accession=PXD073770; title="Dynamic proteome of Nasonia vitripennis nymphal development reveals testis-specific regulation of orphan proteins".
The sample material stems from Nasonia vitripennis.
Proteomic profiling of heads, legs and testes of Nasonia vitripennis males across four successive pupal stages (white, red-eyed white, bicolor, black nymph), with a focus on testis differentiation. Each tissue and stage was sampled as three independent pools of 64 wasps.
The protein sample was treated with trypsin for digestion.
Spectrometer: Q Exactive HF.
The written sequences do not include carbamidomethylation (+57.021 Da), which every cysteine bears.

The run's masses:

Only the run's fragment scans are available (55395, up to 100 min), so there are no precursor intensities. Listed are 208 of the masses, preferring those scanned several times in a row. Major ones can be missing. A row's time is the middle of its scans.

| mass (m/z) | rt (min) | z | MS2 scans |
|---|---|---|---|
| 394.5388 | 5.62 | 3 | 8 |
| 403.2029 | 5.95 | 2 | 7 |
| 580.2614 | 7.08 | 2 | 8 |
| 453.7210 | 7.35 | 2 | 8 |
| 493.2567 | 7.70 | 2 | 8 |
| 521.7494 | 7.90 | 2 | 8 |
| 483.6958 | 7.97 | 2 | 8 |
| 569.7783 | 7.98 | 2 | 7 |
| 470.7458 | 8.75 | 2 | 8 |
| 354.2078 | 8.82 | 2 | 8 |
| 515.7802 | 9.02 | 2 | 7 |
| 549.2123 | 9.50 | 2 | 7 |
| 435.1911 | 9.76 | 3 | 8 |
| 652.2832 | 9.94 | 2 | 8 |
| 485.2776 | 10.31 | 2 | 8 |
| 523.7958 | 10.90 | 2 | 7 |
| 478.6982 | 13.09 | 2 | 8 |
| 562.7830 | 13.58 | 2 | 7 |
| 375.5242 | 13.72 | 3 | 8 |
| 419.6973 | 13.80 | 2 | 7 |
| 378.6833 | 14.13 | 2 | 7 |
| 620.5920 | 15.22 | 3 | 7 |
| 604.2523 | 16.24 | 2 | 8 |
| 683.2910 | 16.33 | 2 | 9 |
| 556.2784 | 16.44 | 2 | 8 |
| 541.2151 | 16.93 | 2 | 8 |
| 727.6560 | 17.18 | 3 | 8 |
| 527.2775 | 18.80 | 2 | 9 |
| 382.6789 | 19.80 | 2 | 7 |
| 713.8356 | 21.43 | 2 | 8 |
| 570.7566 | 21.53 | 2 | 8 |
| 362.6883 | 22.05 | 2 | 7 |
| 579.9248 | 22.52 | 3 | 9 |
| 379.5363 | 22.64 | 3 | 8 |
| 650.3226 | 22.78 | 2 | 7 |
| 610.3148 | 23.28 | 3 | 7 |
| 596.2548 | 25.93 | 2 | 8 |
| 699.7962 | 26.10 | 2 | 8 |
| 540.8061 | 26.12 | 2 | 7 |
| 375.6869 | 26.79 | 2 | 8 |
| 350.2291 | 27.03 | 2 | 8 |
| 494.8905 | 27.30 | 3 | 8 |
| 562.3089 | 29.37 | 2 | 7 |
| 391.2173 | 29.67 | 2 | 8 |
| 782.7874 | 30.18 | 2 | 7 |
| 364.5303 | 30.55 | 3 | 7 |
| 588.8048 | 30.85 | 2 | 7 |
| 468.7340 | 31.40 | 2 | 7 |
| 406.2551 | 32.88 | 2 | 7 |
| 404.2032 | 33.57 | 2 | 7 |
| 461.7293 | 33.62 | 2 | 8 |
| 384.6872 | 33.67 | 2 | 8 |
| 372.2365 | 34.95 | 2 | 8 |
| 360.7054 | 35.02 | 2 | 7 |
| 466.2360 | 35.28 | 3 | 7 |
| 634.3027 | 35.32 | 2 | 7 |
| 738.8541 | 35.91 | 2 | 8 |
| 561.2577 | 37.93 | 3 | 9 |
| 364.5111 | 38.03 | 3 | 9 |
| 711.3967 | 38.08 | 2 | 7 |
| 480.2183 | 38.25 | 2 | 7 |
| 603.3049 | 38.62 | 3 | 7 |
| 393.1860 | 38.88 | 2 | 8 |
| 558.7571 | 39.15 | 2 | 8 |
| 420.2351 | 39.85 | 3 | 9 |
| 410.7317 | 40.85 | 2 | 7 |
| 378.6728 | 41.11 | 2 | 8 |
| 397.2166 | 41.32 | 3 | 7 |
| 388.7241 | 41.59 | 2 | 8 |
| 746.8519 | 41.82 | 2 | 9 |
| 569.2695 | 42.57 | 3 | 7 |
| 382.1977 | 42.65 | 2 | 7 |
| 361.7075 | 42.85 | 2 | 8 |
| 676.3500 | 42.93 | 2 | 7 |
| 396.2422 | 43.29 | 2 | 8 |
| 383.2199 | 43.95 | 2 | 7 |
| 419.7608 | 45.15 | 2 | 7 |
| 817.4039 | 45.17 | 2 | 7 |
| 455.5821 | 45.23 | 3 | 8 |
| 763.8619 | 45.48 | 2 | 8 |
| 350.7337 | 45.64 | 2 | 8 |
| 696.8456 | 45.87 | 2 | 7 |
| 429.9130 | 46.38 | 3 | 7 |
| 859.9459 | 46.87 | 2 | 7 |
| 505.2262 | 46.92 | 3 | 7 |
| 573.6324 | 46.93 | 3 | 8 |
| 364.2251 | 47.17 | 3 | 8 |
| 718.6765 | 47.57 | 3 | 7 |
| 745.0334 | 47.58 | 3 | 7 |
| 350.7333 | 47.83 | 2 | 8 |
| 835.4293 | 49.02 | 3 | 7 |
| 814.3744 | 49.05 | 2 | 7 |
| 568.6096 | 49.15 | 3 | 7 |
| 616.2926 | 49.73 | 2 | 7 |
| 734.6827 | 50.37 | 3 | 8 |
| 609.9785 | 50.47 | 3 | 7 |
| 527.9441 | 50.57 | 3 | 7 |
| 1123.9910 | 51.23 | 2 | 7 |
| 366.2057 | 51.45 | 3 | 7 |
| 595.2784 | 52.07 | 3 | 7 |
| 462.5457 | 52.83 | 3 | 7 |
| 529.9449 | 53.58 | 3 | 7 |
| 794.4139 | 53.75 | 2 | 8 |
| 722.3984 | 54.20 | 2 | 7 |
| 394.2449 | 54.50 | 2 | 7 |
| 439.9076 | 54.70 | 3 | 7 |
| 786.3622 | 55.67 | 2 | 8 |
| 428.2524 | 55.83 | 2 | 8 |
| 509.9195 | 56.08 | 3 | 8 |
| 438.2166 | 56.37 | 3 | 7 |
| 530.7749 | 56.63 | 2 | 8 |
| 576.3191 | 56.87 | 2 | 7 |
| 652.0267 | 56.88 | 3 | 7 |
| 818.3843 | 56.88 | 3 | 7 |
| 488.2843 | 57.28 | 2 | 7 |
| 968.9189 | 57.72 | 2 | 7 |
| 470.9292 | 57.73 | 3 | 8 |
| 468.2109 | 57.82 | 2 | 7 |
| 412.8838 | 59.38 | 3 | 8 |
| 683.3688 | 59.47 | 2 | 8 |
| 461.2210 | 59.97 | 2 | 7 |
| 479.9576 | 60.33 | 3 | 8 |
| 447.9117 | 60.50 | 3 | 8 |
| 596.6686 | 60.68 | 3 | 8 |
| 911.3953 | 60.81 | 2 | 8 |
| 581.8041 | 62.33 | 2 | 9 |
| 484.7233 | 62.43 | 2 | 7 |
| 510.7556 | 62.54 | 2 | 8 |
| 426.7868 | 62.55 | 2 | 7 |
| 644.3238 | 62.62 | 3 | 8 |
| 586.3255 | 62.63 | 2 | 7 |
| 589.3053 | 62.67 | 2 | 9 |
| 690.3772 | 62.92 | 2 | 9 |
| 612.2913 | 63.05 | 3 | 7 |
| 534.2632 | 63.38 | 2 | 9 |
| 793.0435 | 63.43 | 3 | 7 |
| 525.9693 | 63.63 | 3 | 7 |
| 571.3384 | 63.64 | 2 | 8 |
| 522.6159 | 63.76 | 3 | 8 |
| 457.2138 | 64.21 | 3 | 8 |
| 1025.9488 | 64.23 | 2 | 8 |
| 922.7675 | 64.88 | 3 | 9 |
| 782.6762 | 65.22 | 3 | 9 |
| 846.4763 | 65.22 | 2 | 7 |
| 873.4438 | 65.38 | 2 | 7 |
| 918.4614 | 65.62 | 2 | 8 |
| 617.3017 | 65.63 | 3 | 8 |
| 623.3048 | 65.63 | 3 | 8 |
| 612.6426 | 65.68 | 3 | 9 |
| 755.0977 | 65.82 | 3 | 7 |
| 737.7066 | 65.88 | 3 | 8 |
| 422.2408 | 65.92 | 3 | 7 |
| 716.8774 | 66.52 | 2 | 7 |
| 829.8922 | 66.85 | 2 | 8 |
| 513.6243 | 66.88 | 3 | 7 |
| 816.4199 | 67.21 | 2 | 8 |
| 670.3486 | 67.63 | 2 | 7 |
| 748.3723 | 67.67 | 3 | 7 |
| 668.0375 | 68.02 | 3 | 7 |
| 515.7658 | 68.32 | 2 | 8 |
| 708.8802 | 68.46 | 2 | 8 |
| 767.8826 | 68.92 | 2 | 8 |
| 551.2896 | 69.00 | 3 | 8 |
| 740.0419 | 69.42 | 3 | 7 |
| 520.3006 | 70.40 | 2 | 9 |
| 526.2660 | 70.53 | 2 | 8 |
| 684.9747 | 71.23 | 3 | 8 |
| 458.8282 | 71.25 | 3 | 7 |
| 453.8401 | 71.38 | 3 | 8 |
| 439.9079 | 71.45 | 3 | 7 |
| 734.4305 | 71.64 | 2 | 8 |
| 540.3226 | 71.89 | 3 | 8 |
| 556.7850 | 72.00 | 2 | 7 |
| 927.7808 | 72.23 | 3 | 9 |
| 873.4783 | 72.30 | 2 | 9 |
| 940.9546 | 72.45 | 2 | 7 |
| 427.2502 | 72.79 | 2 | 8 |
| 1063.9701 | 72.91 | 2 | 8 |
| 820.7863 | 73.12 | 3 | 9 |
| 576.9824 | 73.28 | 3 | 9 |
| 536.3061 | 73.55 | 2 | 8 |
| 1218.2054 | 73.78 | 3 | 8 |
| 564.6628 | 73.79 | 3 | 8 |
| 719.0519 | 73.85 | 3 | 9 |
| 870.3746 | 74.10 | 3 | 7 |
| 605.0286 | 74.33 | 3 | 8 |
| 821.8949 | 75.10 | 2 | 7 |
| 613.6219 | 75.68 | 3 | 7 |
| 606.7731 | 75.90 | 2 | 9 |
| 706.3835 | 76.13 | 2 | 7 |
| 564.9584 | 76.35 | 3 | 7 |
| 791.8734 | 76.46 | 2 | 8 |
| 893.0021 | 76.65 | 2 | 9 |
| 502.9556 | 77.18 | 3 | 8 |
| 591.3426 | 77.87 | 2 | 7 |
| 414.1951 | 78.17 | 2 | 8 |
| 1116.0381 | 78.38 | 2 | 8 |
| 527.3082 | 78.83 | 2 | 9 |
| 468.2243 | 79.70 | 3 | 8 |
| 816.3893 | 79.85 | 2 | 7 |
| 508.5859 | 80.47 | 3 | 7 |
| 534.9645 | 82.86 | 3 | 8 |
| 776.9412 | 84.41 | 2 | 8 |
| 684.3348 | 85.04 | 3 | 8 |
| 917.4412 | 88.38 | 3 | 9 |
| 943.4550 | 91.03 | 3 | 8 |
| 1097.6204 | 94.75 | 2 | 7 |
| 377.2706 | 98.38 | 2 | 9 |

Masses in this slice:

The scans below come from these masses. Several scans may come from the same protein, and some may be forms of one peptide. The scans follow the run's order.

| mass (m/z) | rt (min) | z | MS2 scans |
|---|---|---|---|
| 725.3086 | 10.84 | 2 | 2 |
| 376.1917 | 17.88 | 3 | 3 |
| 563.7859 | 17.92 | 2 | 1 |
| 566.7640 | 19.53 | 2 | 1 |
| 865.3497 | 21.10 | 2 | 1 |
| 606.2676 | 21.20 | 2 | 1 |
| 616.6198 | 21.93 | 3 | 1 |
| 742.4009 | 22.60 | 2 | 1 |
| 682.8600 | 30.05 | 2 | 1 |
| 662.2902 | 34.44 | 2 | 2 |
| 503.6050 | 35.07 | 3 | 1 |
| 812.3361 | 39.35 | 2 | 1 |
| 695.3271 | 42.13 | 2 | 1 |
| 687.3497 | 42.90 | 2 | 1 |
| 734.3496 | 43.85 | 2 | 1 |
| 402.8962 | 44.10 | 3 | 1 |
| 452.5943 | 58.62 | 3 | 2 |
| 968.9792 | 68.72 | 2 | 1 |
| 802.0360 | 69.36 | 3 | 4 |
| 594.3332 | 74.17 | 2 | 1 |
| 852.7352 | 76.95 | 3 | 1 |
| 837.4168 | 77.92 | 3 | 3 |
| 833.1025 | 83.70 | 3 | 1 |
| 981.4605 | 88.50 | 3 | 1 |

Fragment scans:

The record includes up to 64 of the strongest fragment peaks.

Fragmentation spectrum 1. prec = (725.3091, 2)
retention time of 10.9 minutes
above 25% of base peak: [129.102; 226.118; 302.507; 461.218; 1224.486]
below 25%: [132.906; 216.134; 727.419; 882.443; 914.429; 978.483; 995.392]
Identified fragments: 461.218 y4, 995.392 y9, 1224.486 y11 +TQ, 226.118 b2 +PQ, 129.102 y1-18
Peptide: PQTQGSCETPGCK, probable, 90%

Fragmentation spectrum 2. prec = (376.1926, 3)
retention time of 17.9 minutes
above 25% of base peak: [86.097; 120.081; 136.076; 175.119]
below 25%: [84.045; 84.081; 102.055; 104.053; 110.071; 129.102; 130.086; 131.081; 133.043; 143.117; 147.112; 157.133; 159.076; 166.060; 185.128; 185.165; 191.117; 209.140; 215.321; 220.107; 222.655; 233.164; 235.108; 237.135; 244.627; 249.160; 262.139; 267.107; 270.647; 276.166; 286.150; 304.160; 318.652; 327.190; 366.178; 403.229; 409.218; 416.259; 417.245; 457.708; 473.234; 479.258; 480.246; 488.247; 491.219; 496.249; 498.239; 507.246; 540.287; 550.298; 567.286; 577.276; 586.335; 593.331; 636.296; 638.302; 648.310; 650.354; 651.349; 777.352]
Identified fragments: 175.119 y1 +R, 304.160 y2 +E, 417.245 y3 +I, 577.276 y4 +C, 648.310 y5 +A, 777.352 y6 +E, 457.708 y7^2 +H, 507.246 y8^2 +V, 479.258 b4, 550.298 b5 +A, 286.150 y2-18, 498.239 y8-18^2, 185.165 a2, 366.178 int VHE, 84.045 immonium E-18, 86.097 immonium L/I, 102.055 immonium E, 110.071 immonium H, 133.043 immonium C(cam)
Peptide: IVHEACIER, confident, 99%

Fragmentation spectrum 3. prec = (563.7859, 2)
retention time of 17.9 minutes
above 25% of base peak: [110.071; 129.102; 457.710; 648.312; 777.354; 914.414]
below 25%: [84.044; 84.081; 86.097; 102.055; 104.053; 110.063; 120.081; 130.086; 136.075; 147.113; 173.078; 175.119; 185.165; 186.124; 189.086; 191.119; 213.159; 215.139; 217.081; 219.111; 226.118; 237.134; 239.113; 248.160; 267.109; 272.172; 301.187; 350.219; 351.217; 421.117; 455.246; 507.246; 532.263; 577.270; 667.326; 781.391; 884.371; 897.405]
The same neutral mass as scan 2, at another charge and at about the same time. Recurring here: scan 2's y1, y4, y5, y6, y7^2 and y8^2.
Identified fragments: 175.119 y1 +R, 577.270 y4 +CIE, 648.312 y5 +A, 777.354 y6 +E, 914.414 y7 +H, 457.710 y7^2, 507.246 y8^2 +V, 213.159 b2 +IV, 350.219 b3 +H, 185.165 a2, 237.134 int VH, 239.113 int HE-28, 267.109 int HE, 84.044 immonium E-18, 86.097 immonium L/I, 102.055 immonium E, 110.071 immonium H
Peptide: IVHEACIER, confident, 99%

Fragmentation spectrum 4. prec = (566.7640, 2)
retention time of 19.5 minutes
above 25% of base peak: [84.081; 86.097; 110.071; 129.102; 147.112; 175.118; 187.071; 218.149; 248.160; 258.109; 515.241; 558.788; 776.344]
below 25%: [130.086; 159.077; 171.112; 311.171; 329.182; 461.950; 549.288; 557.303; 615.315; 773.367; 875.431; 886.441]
Identified fragments: 147.112 y1 +K, 218.149 y2 +A, 515.241 y4 +CH, 776.344 y6 +NF, 187.071 b2 +AD, 258.109 b3 +A, 129.102 y1-18, 130.086 y1-17, 159.077 a2, 171.112 int AV, 84.081 immonium K-17, 110.071 immonium H
Peptide: ADAVNFCHAK, confident, 99%

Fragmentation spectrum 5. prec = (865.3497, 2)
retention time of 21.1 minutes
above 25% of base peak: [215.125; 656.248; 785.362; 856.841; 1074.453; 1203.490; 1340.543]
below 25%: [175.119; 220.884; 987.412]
Identified fragments: 175.119 y1 +R, 785.362 y6, 987.412 y8 +SD, 1074.453 y9 +S, 1203.490 y10 +E, 1340.543 y11 +H, 656.248 b5, 856.841 prec-17^2
Peptide: TCQHESSDYSSCLR, probable, 90%

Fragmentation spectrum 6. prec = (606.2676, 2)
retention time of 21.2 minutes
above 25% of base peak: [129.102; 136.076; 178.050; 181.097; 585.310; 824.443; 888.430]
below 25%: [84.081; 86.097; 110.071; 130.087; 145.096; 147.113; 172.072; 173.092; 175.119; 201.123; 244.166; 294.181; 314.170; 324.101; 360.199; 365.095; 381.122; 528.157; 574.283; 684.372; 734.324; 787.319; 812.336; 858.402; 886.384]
Identified fragments: 175.119 y1 +R, 360.199 y4 +GAG, 585.310 y6 +PQ, 684.372 y7 +V, 888.430 y9 +GM[Oxidation], 324.101 b2 +YC, 381.122 b3 +G, 528.157 b4 +M[Oxidation], 365.095 int CGM[Oxidation], 136.076 immonium Y
Peptide: YCGM[Oxidation]VPQGAGR, confident, 99%

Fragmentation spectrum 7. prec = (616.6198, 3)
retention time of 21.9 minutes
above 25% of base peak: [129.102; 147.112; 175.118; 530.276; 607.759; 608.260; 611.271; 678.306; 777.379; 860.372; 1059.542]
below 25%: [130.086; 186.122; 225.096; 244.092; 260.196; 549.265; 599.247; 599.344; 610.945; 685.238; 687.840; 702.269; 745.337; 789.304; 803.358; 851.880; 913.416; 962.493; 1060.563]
Identified fragments: 147.112 y1 +K, 260.196 y2 +L, 549.265 y4 +EC, 678.306 y5 +E, 777.379 y6 +V, 962.493 y8 +GK, 1059.542 y9 +P, 530.276 y9^2, 687.840 y12^2 +NNS, 745.337 y13^2 +D, 860.372 y15^2 +DD, 702.269 b6, 789.304 b7 +S, 129.102 y1-18, 130.086 y1-17, 685.238 b6-17, 610.945 prec-17^3, 186.122 int GK
Peptide: KDDDNNSPGKVEECLK, confident, 99%

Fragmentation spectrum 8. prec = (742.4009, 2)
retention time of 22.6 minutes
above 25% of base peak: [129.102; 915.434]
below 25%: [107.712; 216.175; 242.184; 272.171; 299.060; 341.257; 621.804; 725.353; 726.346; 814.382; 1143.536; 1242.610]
Identified fragments: 814.382 y6, 915.434 y7 +T, 1143.536 y9 +EV, 1242.610 y10 +V, 621.804 y10^2, 242.184 b2 +KL, 341.257 b3 +V, 129.102 y1-18
Peptide: KLVEVTHECLQK, probable, 90%

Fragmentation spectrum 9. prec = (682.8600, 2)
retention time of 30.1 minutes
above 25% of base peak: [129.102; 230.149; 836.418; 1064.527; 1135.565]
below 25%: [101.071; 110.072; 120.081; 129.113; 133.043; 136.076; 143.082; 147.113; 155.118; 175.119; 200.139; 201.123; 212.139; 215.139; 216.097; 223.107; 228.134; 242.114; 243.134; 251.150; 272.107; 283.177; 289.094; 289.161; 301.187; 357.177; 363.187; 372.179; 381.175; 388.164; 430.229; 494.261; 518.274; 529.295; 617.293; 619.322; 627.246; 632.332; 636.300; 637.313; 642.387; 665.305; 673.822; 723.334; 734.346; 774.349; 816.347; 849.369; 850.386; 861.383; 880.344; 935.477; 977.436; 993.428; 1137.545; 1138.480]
Identified fragments: 147.113 y1 +K, 363.187 y3 +SE, 636.300 y5 +CL, 723.334 y6 +S, 836.418 y7 +I, 935.477 y8 +V, 1064.527 y9 +E, 1135.565 y10 +A, 632.332 y11^2 +K, 230.149 b2 +TK, 301.187 b3 +A, 430.229 b4 +E, 529.295 b5 +V, 642.387 b6 +I, 129.102 y1-18, 212.139 b2-18, 283.177 b3-18, 200.139 int KA, 201.123 int IS, 133.043 immonium C(cam)
Peptide: TKAEVISCLSEK, confident, 99%
Likely co-fragmented peptide: NLCQDDTPM[Oxidation]VR (2+), giving 175.119 y1, 228.134 b2, 388.164 b3, 518.274 y4, 619.322 y5, 734.346 y6, 977.436 y8

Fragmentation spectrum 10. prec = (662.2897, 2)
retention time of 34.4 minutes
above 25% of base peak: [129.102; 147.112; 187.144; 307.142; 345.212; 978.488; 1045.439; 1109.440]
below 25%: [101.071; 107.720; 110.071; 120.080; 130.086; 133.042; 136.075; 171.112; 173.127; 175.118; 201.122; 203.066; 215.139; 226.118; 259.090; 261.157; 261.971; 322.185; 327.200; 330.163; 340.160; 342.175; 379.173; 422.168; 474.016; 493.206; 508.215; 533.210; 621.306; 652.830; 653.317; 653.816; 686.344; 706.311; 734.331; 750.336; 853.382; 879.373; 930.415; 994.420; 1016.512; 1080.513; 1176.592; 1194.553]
Identified fragments: 175.118 y1 +R, 379.173 y3 +GM[Oxidation], 508.215 y4 +E, 621.306 y5 +I, 750.336 y6 +E, 879.373 y7 +E, 994.420 y8 +D, 1109.440 y9 +D, 215.139 b2 +TL, 330.163 b3 +D, 686.344 y6-64, 930.415 y8-64, 1045.439 y9-64, 187.144 a2
Peptide: TLDDEEIEGM[Oxidation]R, confident, 99%
Likely co-fragmented peptide: KNNIFNVADCK (2+), giving 147.112 y1, 307.142 y2, 422.168 y3, 493.206 y4, 706.311 y6, 853.382 y7, 1016.512 b9, 1080.513 y9, 1194.553 y10

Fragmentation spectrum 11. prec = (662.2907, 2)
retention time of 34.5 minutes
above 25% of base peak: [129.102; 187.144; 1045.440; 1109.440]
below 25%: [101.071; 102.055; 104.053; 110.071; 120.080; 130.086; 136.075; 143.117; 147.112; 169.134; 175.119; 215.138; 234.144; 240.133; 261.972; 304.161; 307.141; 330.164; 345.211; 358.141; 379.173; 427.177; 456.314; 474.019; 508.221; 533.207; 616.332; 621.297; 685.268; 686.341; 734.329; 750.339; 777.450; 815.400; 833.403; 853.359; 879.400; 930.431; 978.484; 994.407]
Same precursor as scan 10 and at about the same time. Recurring here: scan 10's b3, y1, y3, y4, y5, y6, y8 and y9.
Identified fragments: 175.119 y1 +R, 379.173 y3 +GM[Oxidation], 508.221 y4 +E, 621.297 y5 +I, 750.339 y6 +E, 994.407 y8 +DE, 1109.440 y9 +D, 215.138 b2 +TL, 330.164 b3 +D, 686.341 y6-64, 1045.440 y9-64, 427.177 b4-18, 685.268 b6-18, 187.144 a2, 102.055 immonium E, 104.053 immonium M
Peptide: TLDDEEIEGM[Oxidation]R, confident, 99%

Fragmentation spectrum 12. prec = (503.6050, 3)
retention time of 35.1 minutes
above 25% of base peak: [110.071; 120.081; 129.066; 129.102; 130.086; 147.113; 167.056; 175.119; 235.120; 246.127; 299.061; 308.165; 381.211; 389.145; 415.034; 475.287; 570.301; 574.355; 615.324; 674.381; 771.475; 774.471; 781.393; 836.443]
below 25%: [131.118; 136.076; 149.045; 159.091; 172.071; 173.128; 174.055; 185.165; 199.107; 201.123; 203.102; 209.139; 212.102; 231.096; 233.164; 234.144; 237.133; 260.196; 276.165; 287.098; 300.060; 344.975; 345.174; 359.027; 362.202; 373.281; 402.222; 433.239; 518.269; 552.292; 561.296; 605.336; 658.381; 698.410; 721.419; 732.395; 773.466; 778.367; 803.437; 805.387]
Identified fragments: 147.113 y1 +K, 381.211 y3 +YA, 518.269 y4 +H, 615.324 y5 +P, 308.165 y5^2, 570.301 b5, 781.393 b7 +PN, 129.102 y1-18, 130.086 y1-17, 201.123 y2-17, 552.292 b5-18, 233.164 a2, 110.071 immonium H, 120.081 immonium F, 136.076 immonium Y
Peptide: LFHTAPNIPHYAK, confident, 99%
Likely co-fragmented peptide: GNDFVIQSK (2+), giving 172.071 b2, 234.144 y2, 287.098 b3, 362.202 y3, 475.287 y4, 574.355 y5, 721.419 y6, 836.443 y7

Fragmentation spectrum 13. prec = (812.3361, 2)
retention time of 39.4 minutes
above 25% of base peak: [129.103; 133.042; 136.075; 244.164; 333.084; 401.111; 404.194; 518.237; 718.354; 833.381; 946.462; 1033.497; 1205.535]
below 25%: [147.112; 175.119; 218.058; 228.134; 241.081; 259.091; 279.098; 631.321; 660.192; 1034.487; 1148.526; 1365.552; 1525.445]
Identified fragments: 147.112 y1 +K, 244.164 y2 +P, 404.194 y3 +C, 518.237 y4 +N, 631.321 y5 +L, 718.354 y6 +S, 833.381 y7 +D, 946.462 y8 +L, 1033.497 y9 +S, 1148.526 y10 +D, 1205.535 y11 +G, 259.091 b2 +EE, 129.103 y1-18, 241.081 b2-18, 401.111 b3-18, 660.192 b6-18, 218.058 int CG, 228.134 int LN, 333.084 int CGD, 133.042 immonium C(cam)
Peptide: EECGDSLDSLNCPK, confident, 99%

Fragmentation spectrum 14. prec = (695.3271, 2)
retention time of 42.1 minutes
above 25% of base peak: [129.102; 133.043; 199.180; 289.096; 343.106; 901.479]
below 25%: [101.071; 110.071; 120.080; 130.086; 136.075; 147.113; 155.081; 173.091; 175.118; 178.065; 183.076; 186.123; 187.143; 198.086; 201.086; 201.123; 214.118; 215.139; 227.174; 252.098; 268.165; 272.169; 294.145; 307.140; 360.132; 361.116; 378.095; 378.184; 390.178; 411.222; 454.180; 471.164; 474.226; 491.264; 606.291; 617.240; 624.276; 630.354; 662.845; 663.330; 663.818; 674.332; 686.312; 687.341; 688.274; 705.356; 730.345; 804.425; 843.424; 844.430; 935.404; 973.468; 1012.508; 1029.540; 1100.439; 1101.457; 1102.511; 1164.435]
Identified fragments: 147.113 y1 +K, 307.140 y2 +C, 378.184 y3 +A, 491.264 y4 +I, 606.291 y5 +D, 705.356 y6 +V, 804.425 y7 +V, 901.479 y8 +P, 1029.540 y9 +Q, 201.086 b2 +EA, 361.116 b3 +C, 129.102 y1-18, 130.086 y1-17, 687.341 y6-18, 1012.508 y9-17, 183.076 b2-18, 343.106 b3-18, 471.164 b4-18, 173.091 a2, 360.132 int ACQ, 411.222 int PVVD, 101.071 immonium Q, 133.043 immonium C(cam)
Peptide: EACQPVVDIACK, confident, 99%
Likely co-fragmented peptide: LIDDM[Oxidation]VAYCM[Oxidation]K (2+), giving 227.174 b2, 294.145 y2, 454.180 y3, 617.240 y4, 688.274 y5, 1164.435 y9

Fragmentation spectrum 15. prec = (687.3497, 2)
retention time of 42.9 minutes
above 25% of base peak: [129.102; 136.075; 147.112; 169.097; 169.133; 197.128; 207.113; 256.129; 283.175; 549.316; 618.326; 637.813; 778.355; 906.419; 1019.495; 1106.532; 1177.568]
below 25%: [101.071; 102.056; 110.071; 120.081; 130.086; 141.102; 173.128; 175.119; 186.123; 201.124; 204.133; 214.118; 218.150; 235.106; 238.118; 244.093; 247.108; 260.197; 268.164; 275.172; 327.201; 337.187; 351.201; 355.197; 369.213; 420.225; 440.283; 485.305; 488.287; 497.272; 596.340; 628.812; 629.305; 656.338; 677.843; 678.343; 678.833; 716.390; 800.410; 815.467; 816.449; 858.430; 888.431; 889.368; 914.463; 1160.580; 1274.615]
Identified fragments: 147.112 y1 +K, 260.197 y2 +L, 420.225 y3 +C, 618.326 y5 +PT, 778.355 y6 +C, 906.419 y7 +Q, 1019.495 y8 +L, 1106.532 y9 +S, 1177.568 y10 +A, 1274.615 y11 +P, 637.813 y11^2, 197.128 b2 +VP, 268.164 b3 +A, 355.197 b4 +S, 596.340 b6 +LQ, 129.102 y1-18, 130.086 y1-17, 628.812 y11-18^2, 629.305 y11-17^2, 337.187 b4-18, 169.133 a2, 327.201 a4, 678.343 prec-18^2, 678.833 prec-17^2, 141.102 int PA-28, 169.097 int PA, 173.128 int SL-28, 201.124 int SL, 238.118 int PAS-18, 256.129 int PAS, 369.213 int PASL, 497.272 int PASLQ, 101.071 immonium Q
Peptide: VPASLQCPTCLK, confident, 99%

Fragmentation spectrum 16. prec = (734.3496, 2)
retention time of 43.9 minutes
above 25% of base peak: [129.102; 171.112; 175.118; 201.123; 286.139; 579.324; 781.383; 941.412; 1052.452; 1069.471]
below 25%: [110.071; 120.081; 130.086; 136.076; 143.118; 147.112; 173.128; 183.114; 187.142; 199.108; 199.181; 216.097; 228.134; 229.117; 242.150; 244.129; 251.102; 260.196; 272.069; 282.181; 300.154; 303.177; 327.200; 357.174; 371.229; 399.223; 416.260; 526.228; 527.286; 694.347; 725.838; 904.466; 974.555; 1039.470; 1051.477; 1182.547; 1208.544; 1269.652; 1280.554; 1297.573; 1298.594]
Identified fragments: 175.118 y1 +R, 303.177 y2 +Q, 416.260 y3 +I, 579.324 y4 +Y, 694.347 y5 +D, 781.383 y6 +S, 941.412 y7 +C, 1069.471 y8 +Q, 1182.547 y9 +L, 1297.573 y10 +D, 171.112 b2 +VA, 286.139 b3 +D, 399.223 b4 +L, 527.286 b5 +Q, 526.228 y8-18^2, 1280.554 y10-17, 143.118 a2, 371.229 a4, 725.838 prec-17^2, 201.123 int DL-28, 229.117 int DL, 242.150 int LQ, 300.154 int ADL, 357.174 int DLQ, 136.076 immonium Y
Peptide: VADLQCSDYIQR, confident, 99%

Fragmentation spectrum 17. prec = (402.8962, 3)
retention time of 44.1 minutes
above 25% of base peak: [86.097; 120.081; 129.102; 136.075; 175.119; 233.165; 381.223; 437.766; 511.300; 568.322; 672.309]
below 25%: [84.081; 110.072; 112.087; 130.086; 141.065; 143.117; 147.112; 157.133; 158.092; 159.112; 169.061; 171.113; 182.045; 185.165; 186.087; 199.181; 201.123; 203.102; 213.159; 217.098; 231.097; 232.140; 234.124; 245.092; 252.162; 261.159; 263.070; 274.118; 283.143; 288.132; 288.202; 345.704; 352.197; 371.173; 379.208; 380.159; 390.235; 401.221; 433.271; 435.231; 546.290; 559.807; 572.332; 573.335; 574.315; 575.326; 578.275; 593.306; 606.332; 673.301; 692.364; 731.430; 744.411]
Identified fragments: 175.119 y1 +R, 435.231 y3 +PY, 345.704 y5^2 +VR, 381.223 y6^2 +A, 437.766 y7^2 +L, 511.300 y8^2 +F, 568.322 y9^2 +N, 186.087 b2 +AN, 744.411 y6-17, 559.807 y9-17^2, 169.061 b2-17, 158.092 a2, 143.117 int AV-28, 171.113 int AV, 233.165 int FL-28, 261.159 int FL, 86.097 immonium L/I, 112.087 immonium R-17, 120.081 immonium F, 136.075 immonium Y
Peptide: ANFLAVRPYR, confident, 99%

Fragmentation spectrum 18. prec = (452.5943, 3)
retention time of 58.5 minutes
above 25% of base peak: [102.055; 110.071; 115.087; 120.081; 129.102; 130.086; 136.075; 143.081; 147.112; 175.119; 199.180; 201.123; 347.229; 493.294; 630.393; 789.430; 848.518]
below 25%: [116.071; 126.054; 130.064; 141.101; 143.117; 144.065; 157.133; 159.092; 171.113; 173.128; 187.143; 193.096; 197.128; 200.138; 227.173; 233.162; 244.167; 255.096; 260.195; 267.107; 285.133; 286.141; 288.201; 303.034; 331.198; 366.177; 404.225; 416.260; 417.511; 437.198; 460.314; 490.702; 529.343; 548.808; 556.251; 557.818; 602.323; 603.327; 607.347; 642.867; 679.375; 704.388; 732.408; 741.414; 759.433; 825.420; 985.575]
Identified fragments: 147.112 y1 +K, 260.195 y2 +L, 347.229 y3 +S, 460.314 y4 +I, 848.518 y7 +FQL, 985.575 y8 +H, 493.294 y8^2, 557.818 y9^2 +E, 607.347 y10^2 +V, 642.867 y11^2 +A, 143.081 b2 +AA, 129.102 y1-18, 130.086 y1-17, 416.260 y7-17^2, 548.808 y9-18^2, 115.087 a2, 143.117 int AV-28, 171.113 int AV, 173.128 int IS-28, 199.180 int LI-28, 201.123 int IS, 227.173 int LI, 267.107 int EH, 285.133 int HF, 366.177 int VEH, 102.055 immonium E, 110.071 immonium H, 120.081 immonium F
Peptide: AAVEHFQLISLK, confident, 99%

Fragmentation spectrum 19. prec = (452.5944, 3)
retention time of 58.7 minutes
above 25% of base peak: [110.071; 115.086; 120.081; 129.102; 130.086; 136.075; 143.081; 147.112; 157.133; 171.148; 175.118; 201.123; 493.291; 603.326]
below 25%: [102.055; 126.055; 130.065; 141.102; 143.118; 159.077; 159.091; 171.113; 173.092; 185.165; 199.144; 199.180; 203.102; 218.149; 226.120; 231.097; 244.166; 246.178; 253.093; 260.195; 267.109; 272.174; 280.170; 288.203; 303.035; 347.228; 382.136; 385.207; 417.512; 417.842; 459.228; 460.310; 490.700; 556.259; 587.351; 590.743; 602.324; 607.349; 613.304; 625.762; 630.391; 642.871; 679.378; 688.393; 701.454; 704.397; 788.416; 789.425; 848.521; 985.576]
The same precursor as scan 18 and at about the same time. Recurring here: scan 18's y2, y3, y4, y7, y8, y8^2, y10^2 and y11^2.
Identified fragments: 147.112 y1 +K, 260.195 y2 +L, 347.228 y3 +S, 460.310 y4 +I, 701.454 y6 +QL, 848.521 y7 +F, 985.576 y8 +H, 493.291 y8^2, 607.349 y10^2 +VE, 642.871 y11^2 +A, 143.081 b2 +AA, 129.102 y1-18, 130.086 y1-17, 115.086 a2, 102.055 immonium E, 110.071 immonium H, 120.081 immonium F
Peptide: AAVEHFQLISLK, confident, 99%

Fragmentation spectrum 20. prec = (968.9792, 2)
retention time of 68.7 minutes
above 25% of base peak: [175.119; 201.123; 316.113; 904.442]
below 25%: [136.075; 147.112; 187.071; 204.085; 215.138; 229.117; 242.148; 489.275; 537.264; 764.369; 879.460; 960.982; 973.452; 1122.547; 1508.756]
Identified fragments: 175.119 y1 +R, 489.275 y4 +SLN, 879.460 y7 +KFD, 1122.547 y9 +QD, 1508.756 y12 +LCL, 187.071 b2 +GE, 316.113 b3 +E
Peptide: GEEILCLQDKFDSLNR, probable, 90%

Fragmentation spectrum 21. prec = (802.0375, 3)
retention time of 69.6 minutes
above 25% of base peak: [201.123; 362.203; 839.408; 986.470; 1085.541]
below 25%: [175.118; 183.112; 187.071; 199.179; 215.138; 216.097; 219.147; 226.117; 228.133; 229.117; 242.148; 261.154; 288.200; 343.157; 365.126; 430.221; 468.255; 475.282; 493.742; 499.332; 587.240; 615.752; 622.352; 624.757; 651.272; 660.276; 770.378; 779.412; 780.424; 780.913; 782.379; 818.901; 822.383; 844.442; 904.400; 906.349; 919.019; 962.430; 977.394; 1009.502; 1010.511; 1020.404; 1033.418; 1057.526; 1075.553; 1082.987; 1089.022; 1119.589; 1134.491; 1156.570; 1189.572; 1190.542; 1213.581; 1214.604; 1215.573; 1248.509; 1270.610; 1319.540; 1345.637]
Identified fragments: nothing assigned
Peptide: no reliable match

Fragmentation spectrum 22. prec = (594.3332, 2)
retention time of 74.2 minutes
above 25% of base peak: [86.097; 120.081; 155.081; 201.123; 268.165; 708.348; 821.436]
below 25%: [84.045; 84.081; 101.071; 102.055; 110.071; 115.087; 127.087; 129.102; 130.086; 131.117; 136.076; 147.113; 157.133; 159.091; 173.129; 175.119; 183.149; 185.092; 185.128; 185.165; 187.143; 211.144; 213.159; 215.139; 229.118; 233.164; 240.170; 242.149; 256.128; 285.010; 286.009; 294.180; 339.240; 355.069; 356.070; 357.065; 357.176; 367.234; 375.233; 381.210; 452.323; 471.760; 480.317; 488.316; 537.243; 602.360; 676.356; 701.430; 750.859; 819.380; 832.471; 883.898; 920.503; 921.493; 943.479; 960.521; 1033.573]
Identified fragments: 175.119 y1 +R, 708.348 y5, 821.436 y6 +L, 920.503 y7 +V, 155.081 b2 +GP, 268.165 b3 +L, 367.234 b4 +V, 480.317 b5 +L, 832.471 b8-18, 127.087 a2, 240.170 a3, 339.240 a4, 452.323 a5, 183.149 int PL-28, 185.165 int LV-28, 211.144 int PL, 213.159 int LV, 86.097 immonium L/I, 136.076 immonium Y
Peptide: GPLVLPCLYR, confident, 99%
Likely co-fragmented peptide: DLQMVNISLR (2+), giving 229.118 b2, 357.176 b3, 375.233 y3, 488.316 y4, 602.360 y5, 701.430 y6, 960.521 y8

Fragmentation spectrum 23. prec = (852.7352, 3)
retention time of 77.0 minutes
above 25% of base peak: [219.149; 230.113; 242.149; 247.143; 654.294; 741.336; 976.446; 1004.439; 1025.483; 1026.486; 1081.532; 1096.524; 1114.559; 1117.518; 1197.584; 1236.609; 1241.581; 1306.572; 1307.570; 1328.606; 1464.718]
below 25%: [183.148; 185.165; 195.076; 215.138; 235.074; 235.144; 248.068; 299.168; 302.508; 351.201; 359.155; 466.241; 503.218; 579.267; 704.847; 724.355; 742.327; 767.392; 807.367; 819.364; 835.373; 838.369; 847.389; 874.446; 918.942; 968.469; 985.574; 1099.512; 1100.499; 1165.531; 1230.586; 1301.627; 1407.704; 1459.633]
Identified fragments: 819.364 y6, 1004.439 y8 +NA, 1117.518 y9 +L, 1230.586 y10 +L, 1301.627 y11 +A, 918.942 y16^2, 976.446 y17^2 +D, 1099.512 y19^2 +FV, 230.113 b2 +TQ, 359.155 b3 +E, 807.367 b7, 1100.499 y9-17
Peptide: TQEFVDSSVDFALLNACHTM[Oxidation]VR, probable, 90%
Likely co-fragmented peptide: LQGPITAEEVNYMLK (2+), giving 242.149 b2, 299.168 b3, 1096.524 y9, 1197.584 y10, 1407.704 y12

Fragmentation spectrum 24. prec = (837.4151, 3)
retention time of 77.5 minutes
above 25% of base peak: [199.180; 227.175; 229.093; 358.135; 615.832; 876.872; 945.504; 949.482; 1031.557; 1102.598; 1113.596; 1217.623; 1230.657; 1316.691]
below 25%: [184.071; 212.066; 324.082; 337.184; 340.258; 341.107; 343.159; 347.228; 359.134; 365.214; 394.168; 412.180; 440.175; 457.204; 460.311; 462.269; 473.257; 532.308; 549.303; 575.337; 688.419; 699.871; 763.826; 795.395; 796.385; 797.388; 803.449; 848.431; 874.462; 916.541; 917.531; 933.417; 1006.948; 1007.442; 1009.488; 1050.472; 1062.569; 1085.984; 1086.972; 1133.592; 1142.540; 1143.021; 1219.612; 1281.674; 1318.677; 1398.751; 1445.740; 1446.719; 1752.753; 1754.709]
Identified fragments: 795.395 y6, 1009.488 y8 +VD, 763.826 y12^2, 1752.753 y14 +PE, 876.872 y14^2, 933.417 y15^2 +L, 1006.948 y16^2 +F, 1050.472 y17^2 +S, 1085.984 y18^2 +A, 1142.540 y19^2 +I, 227.175 b2 +II, 340.258 b3 +I, 199.180 a2, 1007.442 y16^2 13C
Peptide: IIIASFLPECQNDVDKFQCGR, probable, 90%
Likely co-fragmented peptide: NNEVDADLDLDLSIK (2+), giving 229.093 b2, 347.228 y3, 358.135 b3, 457.204 b4, 460.311 y4, 575.337 y5, 688.419 y6, 803.449 y7, 1031.557 y9, 1102.598 y10, 1217.623 y11, 1316.691 y12, 1445.740 y13

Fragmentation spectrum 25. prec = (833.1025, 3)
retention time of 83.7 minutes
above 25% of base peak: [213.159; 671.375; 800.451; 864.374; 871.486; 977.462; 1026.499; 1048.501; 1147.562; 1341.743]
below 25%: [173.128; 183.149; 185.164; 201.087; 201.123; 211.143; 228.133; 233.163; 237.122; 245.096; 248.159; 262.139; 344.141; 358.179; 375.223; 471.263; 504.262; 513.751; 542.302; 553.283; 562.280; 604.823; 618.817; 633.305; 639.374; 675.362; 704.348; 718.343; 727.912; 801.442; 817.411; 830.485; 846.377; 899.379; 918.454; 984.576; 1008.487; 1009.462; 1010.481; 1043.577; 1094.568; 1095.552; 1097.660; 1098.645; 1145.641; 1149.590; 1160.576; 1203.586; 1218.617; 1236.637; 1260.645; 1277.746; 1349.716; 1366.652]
Identified fragments: 262.139 y2 +DK, 375.223 y3 +I, 504.262 y4 +E, 633.305 y5 +E, 704.348 y6 +A, 864.374 y7 +C, 977.462 y8 +L, 1048.501 y9 +A, 1147.562 y10 +V, 1260.645 y11 +I, 201.087 b2 +EA, 1026.499 b9, 513.751 b9^2, 562.280 b10^2 +P, 1236.637 b11 +L, 618.817 b11^2, 1349.716 b12 +I, 675.362 b12^2, 846.377 y7-18, 1008.487 b9-18, 1009.462 b9-17, 1218.617 b11-18
Peptide: EAALNYHLNPLIVALCAEEIDK with an M+1 precursor, confident, 99%

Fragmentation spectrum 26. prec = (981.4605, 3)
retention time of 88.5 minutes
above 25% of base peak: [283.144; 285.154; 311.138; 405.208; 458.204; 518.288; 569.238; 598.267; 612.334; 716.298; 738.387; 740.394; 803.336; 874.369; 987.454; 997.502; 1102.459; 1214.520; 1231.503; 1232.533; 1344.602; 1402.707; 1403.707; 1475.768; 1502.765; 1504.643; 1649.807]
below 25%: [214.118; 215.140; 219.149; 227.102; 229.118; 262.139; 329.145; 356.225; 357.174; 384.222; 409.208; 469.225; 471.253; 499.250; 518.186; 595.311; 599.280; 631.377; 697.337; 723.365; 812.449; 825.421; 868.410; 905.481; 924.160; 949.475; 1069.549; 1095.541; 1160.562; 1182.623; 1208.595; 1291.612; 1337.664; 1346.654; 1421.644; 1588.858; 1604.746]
Identified fragments: 262.139 y2 +DK, 409.208 y3 +F, 569.238 y4 +C, 716.298 y5 +F, 803.336 y6 +S, 874.369 y7 +A, 987.454 y8 +L, 1344.602 y11 +LED, 1504.643 y12 +C, 285.154 b3 +AVN, 384.222 b4 +V, 499.250 b5 +D, 612.334 b6 +L, 740.394 b7 +Q, 1208.595 b11, 1337.664 b12 +E, 595.311 b6-17, 723.365 b7-17, 471.253 a5, 329.145 int NVD, 357.174 int DLQ, 469.225 int PEIE, 598.267 int PEIEE, 697.337 int PEIEEV
Peptide: AVNVDLQPEIEEVCLEDLASFCFDK with an M+2 precursor, confident, 99%

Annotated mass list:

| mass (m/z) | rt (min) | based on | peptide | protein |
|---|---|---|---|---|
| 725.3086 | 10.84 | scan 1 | PQTQGSCETPGCK | Methionine aminopeptidase (A0A7M7LRJ1) |
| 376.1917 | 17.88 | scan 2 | IVHEACIER | Methionine aminopeptidase (A0A7M7LRJ1) |
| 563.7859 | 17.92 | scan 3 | IVHEACIER | Methionine aminopeptidase (A0A7M7LRJ1) |
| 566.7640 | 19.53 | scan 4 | ADAVNFCHAK | Golgi apparatus protein 1 (A0A7M7H793) |
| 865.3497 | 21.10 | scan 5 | TCQHESSDYSSCLR | Circadian clock-controlled protein (A0A7M7GCV1) |
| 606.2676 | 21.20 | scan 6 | YCGM[Oxidation]VPQGAGR | Golgi apparatus protein 1 (A0A7M7H793) |
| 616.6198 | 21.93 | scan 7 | KDDDNNSPGKVEECLK | Golgi apparatus protein 1 (A0A7M7H793) |
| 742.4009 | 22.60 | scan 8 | KLVEVTHECLQK | Methionine aminopeptidase (A0A7M7LRJ1) |
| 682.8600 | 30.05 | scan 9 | TKAEVISCLSEK | Golgi apparatus protein 1 (A0A7M7H793) |
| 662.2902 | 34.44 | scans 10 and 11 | TLDDEEIEGM[Oxidation]R | Methionine aminopeptidase (A0A7M7LRJ1) |
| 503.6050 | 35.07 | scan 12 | LFHTAPNIPHYAK | Methionine aminopeptidase (A0A7M7LRJ1) |
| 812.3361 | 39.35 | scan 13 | EECGDSLDSLNCPK | Golgi apparatus protein 1 (A0A7M7H793) |
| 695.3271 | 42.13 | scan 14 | EACQPVVDIACK | Golgi apparatus protein 1 (A0A7M7H793) |
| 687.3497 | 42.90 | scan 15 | VPASLQCPTCLK | Methionine aminopeptidase (A0A7M7LRJ1) |
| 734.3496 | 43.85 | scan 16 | VADLQCSDYIQR | Golgi apparatus protein 1 (A0A7M7H793) |
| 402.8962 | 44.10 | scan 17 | ANFLAVRPYR | Circadian clock-controlled protein (A0A7M7GCV1) |
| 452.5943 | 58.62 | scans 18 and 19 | AAVEHFQLISLK | Golgi apparatus protein 1 (A0A7M7H793) |
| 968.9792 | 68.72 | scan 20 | GEEILCLQDKFDSLNR | Golgi apparatus protein 1 (A0A7M7H793) |
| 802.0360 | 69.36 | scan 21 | unassigned | - |
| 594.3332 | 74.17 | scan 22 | GPLVLPCLYR | Golgi apparatus protein 1 (A0A7M7H793) |
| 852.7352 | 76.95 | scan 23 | TQEFVDSSVDFALLNACHTM[Oxidation]VR | Golgi apparatus protein 1 (A0A7M7H793) |
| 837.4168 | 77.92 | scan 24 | IIIASFLPECQNDVDKFQCGR | Golgi apparatus protein 1 (A0A7M7H793) |
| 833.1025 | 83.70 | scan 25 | EAALNYHLNPLIVALCAEEIDK with an M+1 precursor | Golgi apparatus protein 1 (A0A7M7H793) |
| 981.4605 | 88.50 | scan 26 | AVNVDLQPEIEEVCLEDLASFCFDK with an M+2 precursor | Golgi apparatus protein 1 (A0A7M7H793) |

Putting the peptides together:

- Scans 1, 2, 3, 8, 10, 11, 12 and 15: 6 peptides of Methionine aminopeptidase (100122741, A0A7M7LRJ1). These scans cover residues 2-26, 119-129, 158-166, 236-247 and 288-300 of its 376 residues.
- Scans 4, 6, 7, 9, 13, 14, 16, 18, 19, 20, 22, 23, 24, 25 and 26: 14 peptides of Golgi apparatus protein 1 (A0A7M7H793). These scans cover residues 152-165, 182-193, 203-223, 465-476, 529-538, 553-562, 589-613, 617-632, 701-712, 737-748, 832-853, 956-977, 981-996 and 1042-1052 of its 1142 residues.
- Scans 5 and 17: 2 peptides of Circadian clock-controlled protein (100114965, A0A7M7GCV1). These scans cover residues 33-46 and 102-111 of its 250 residues.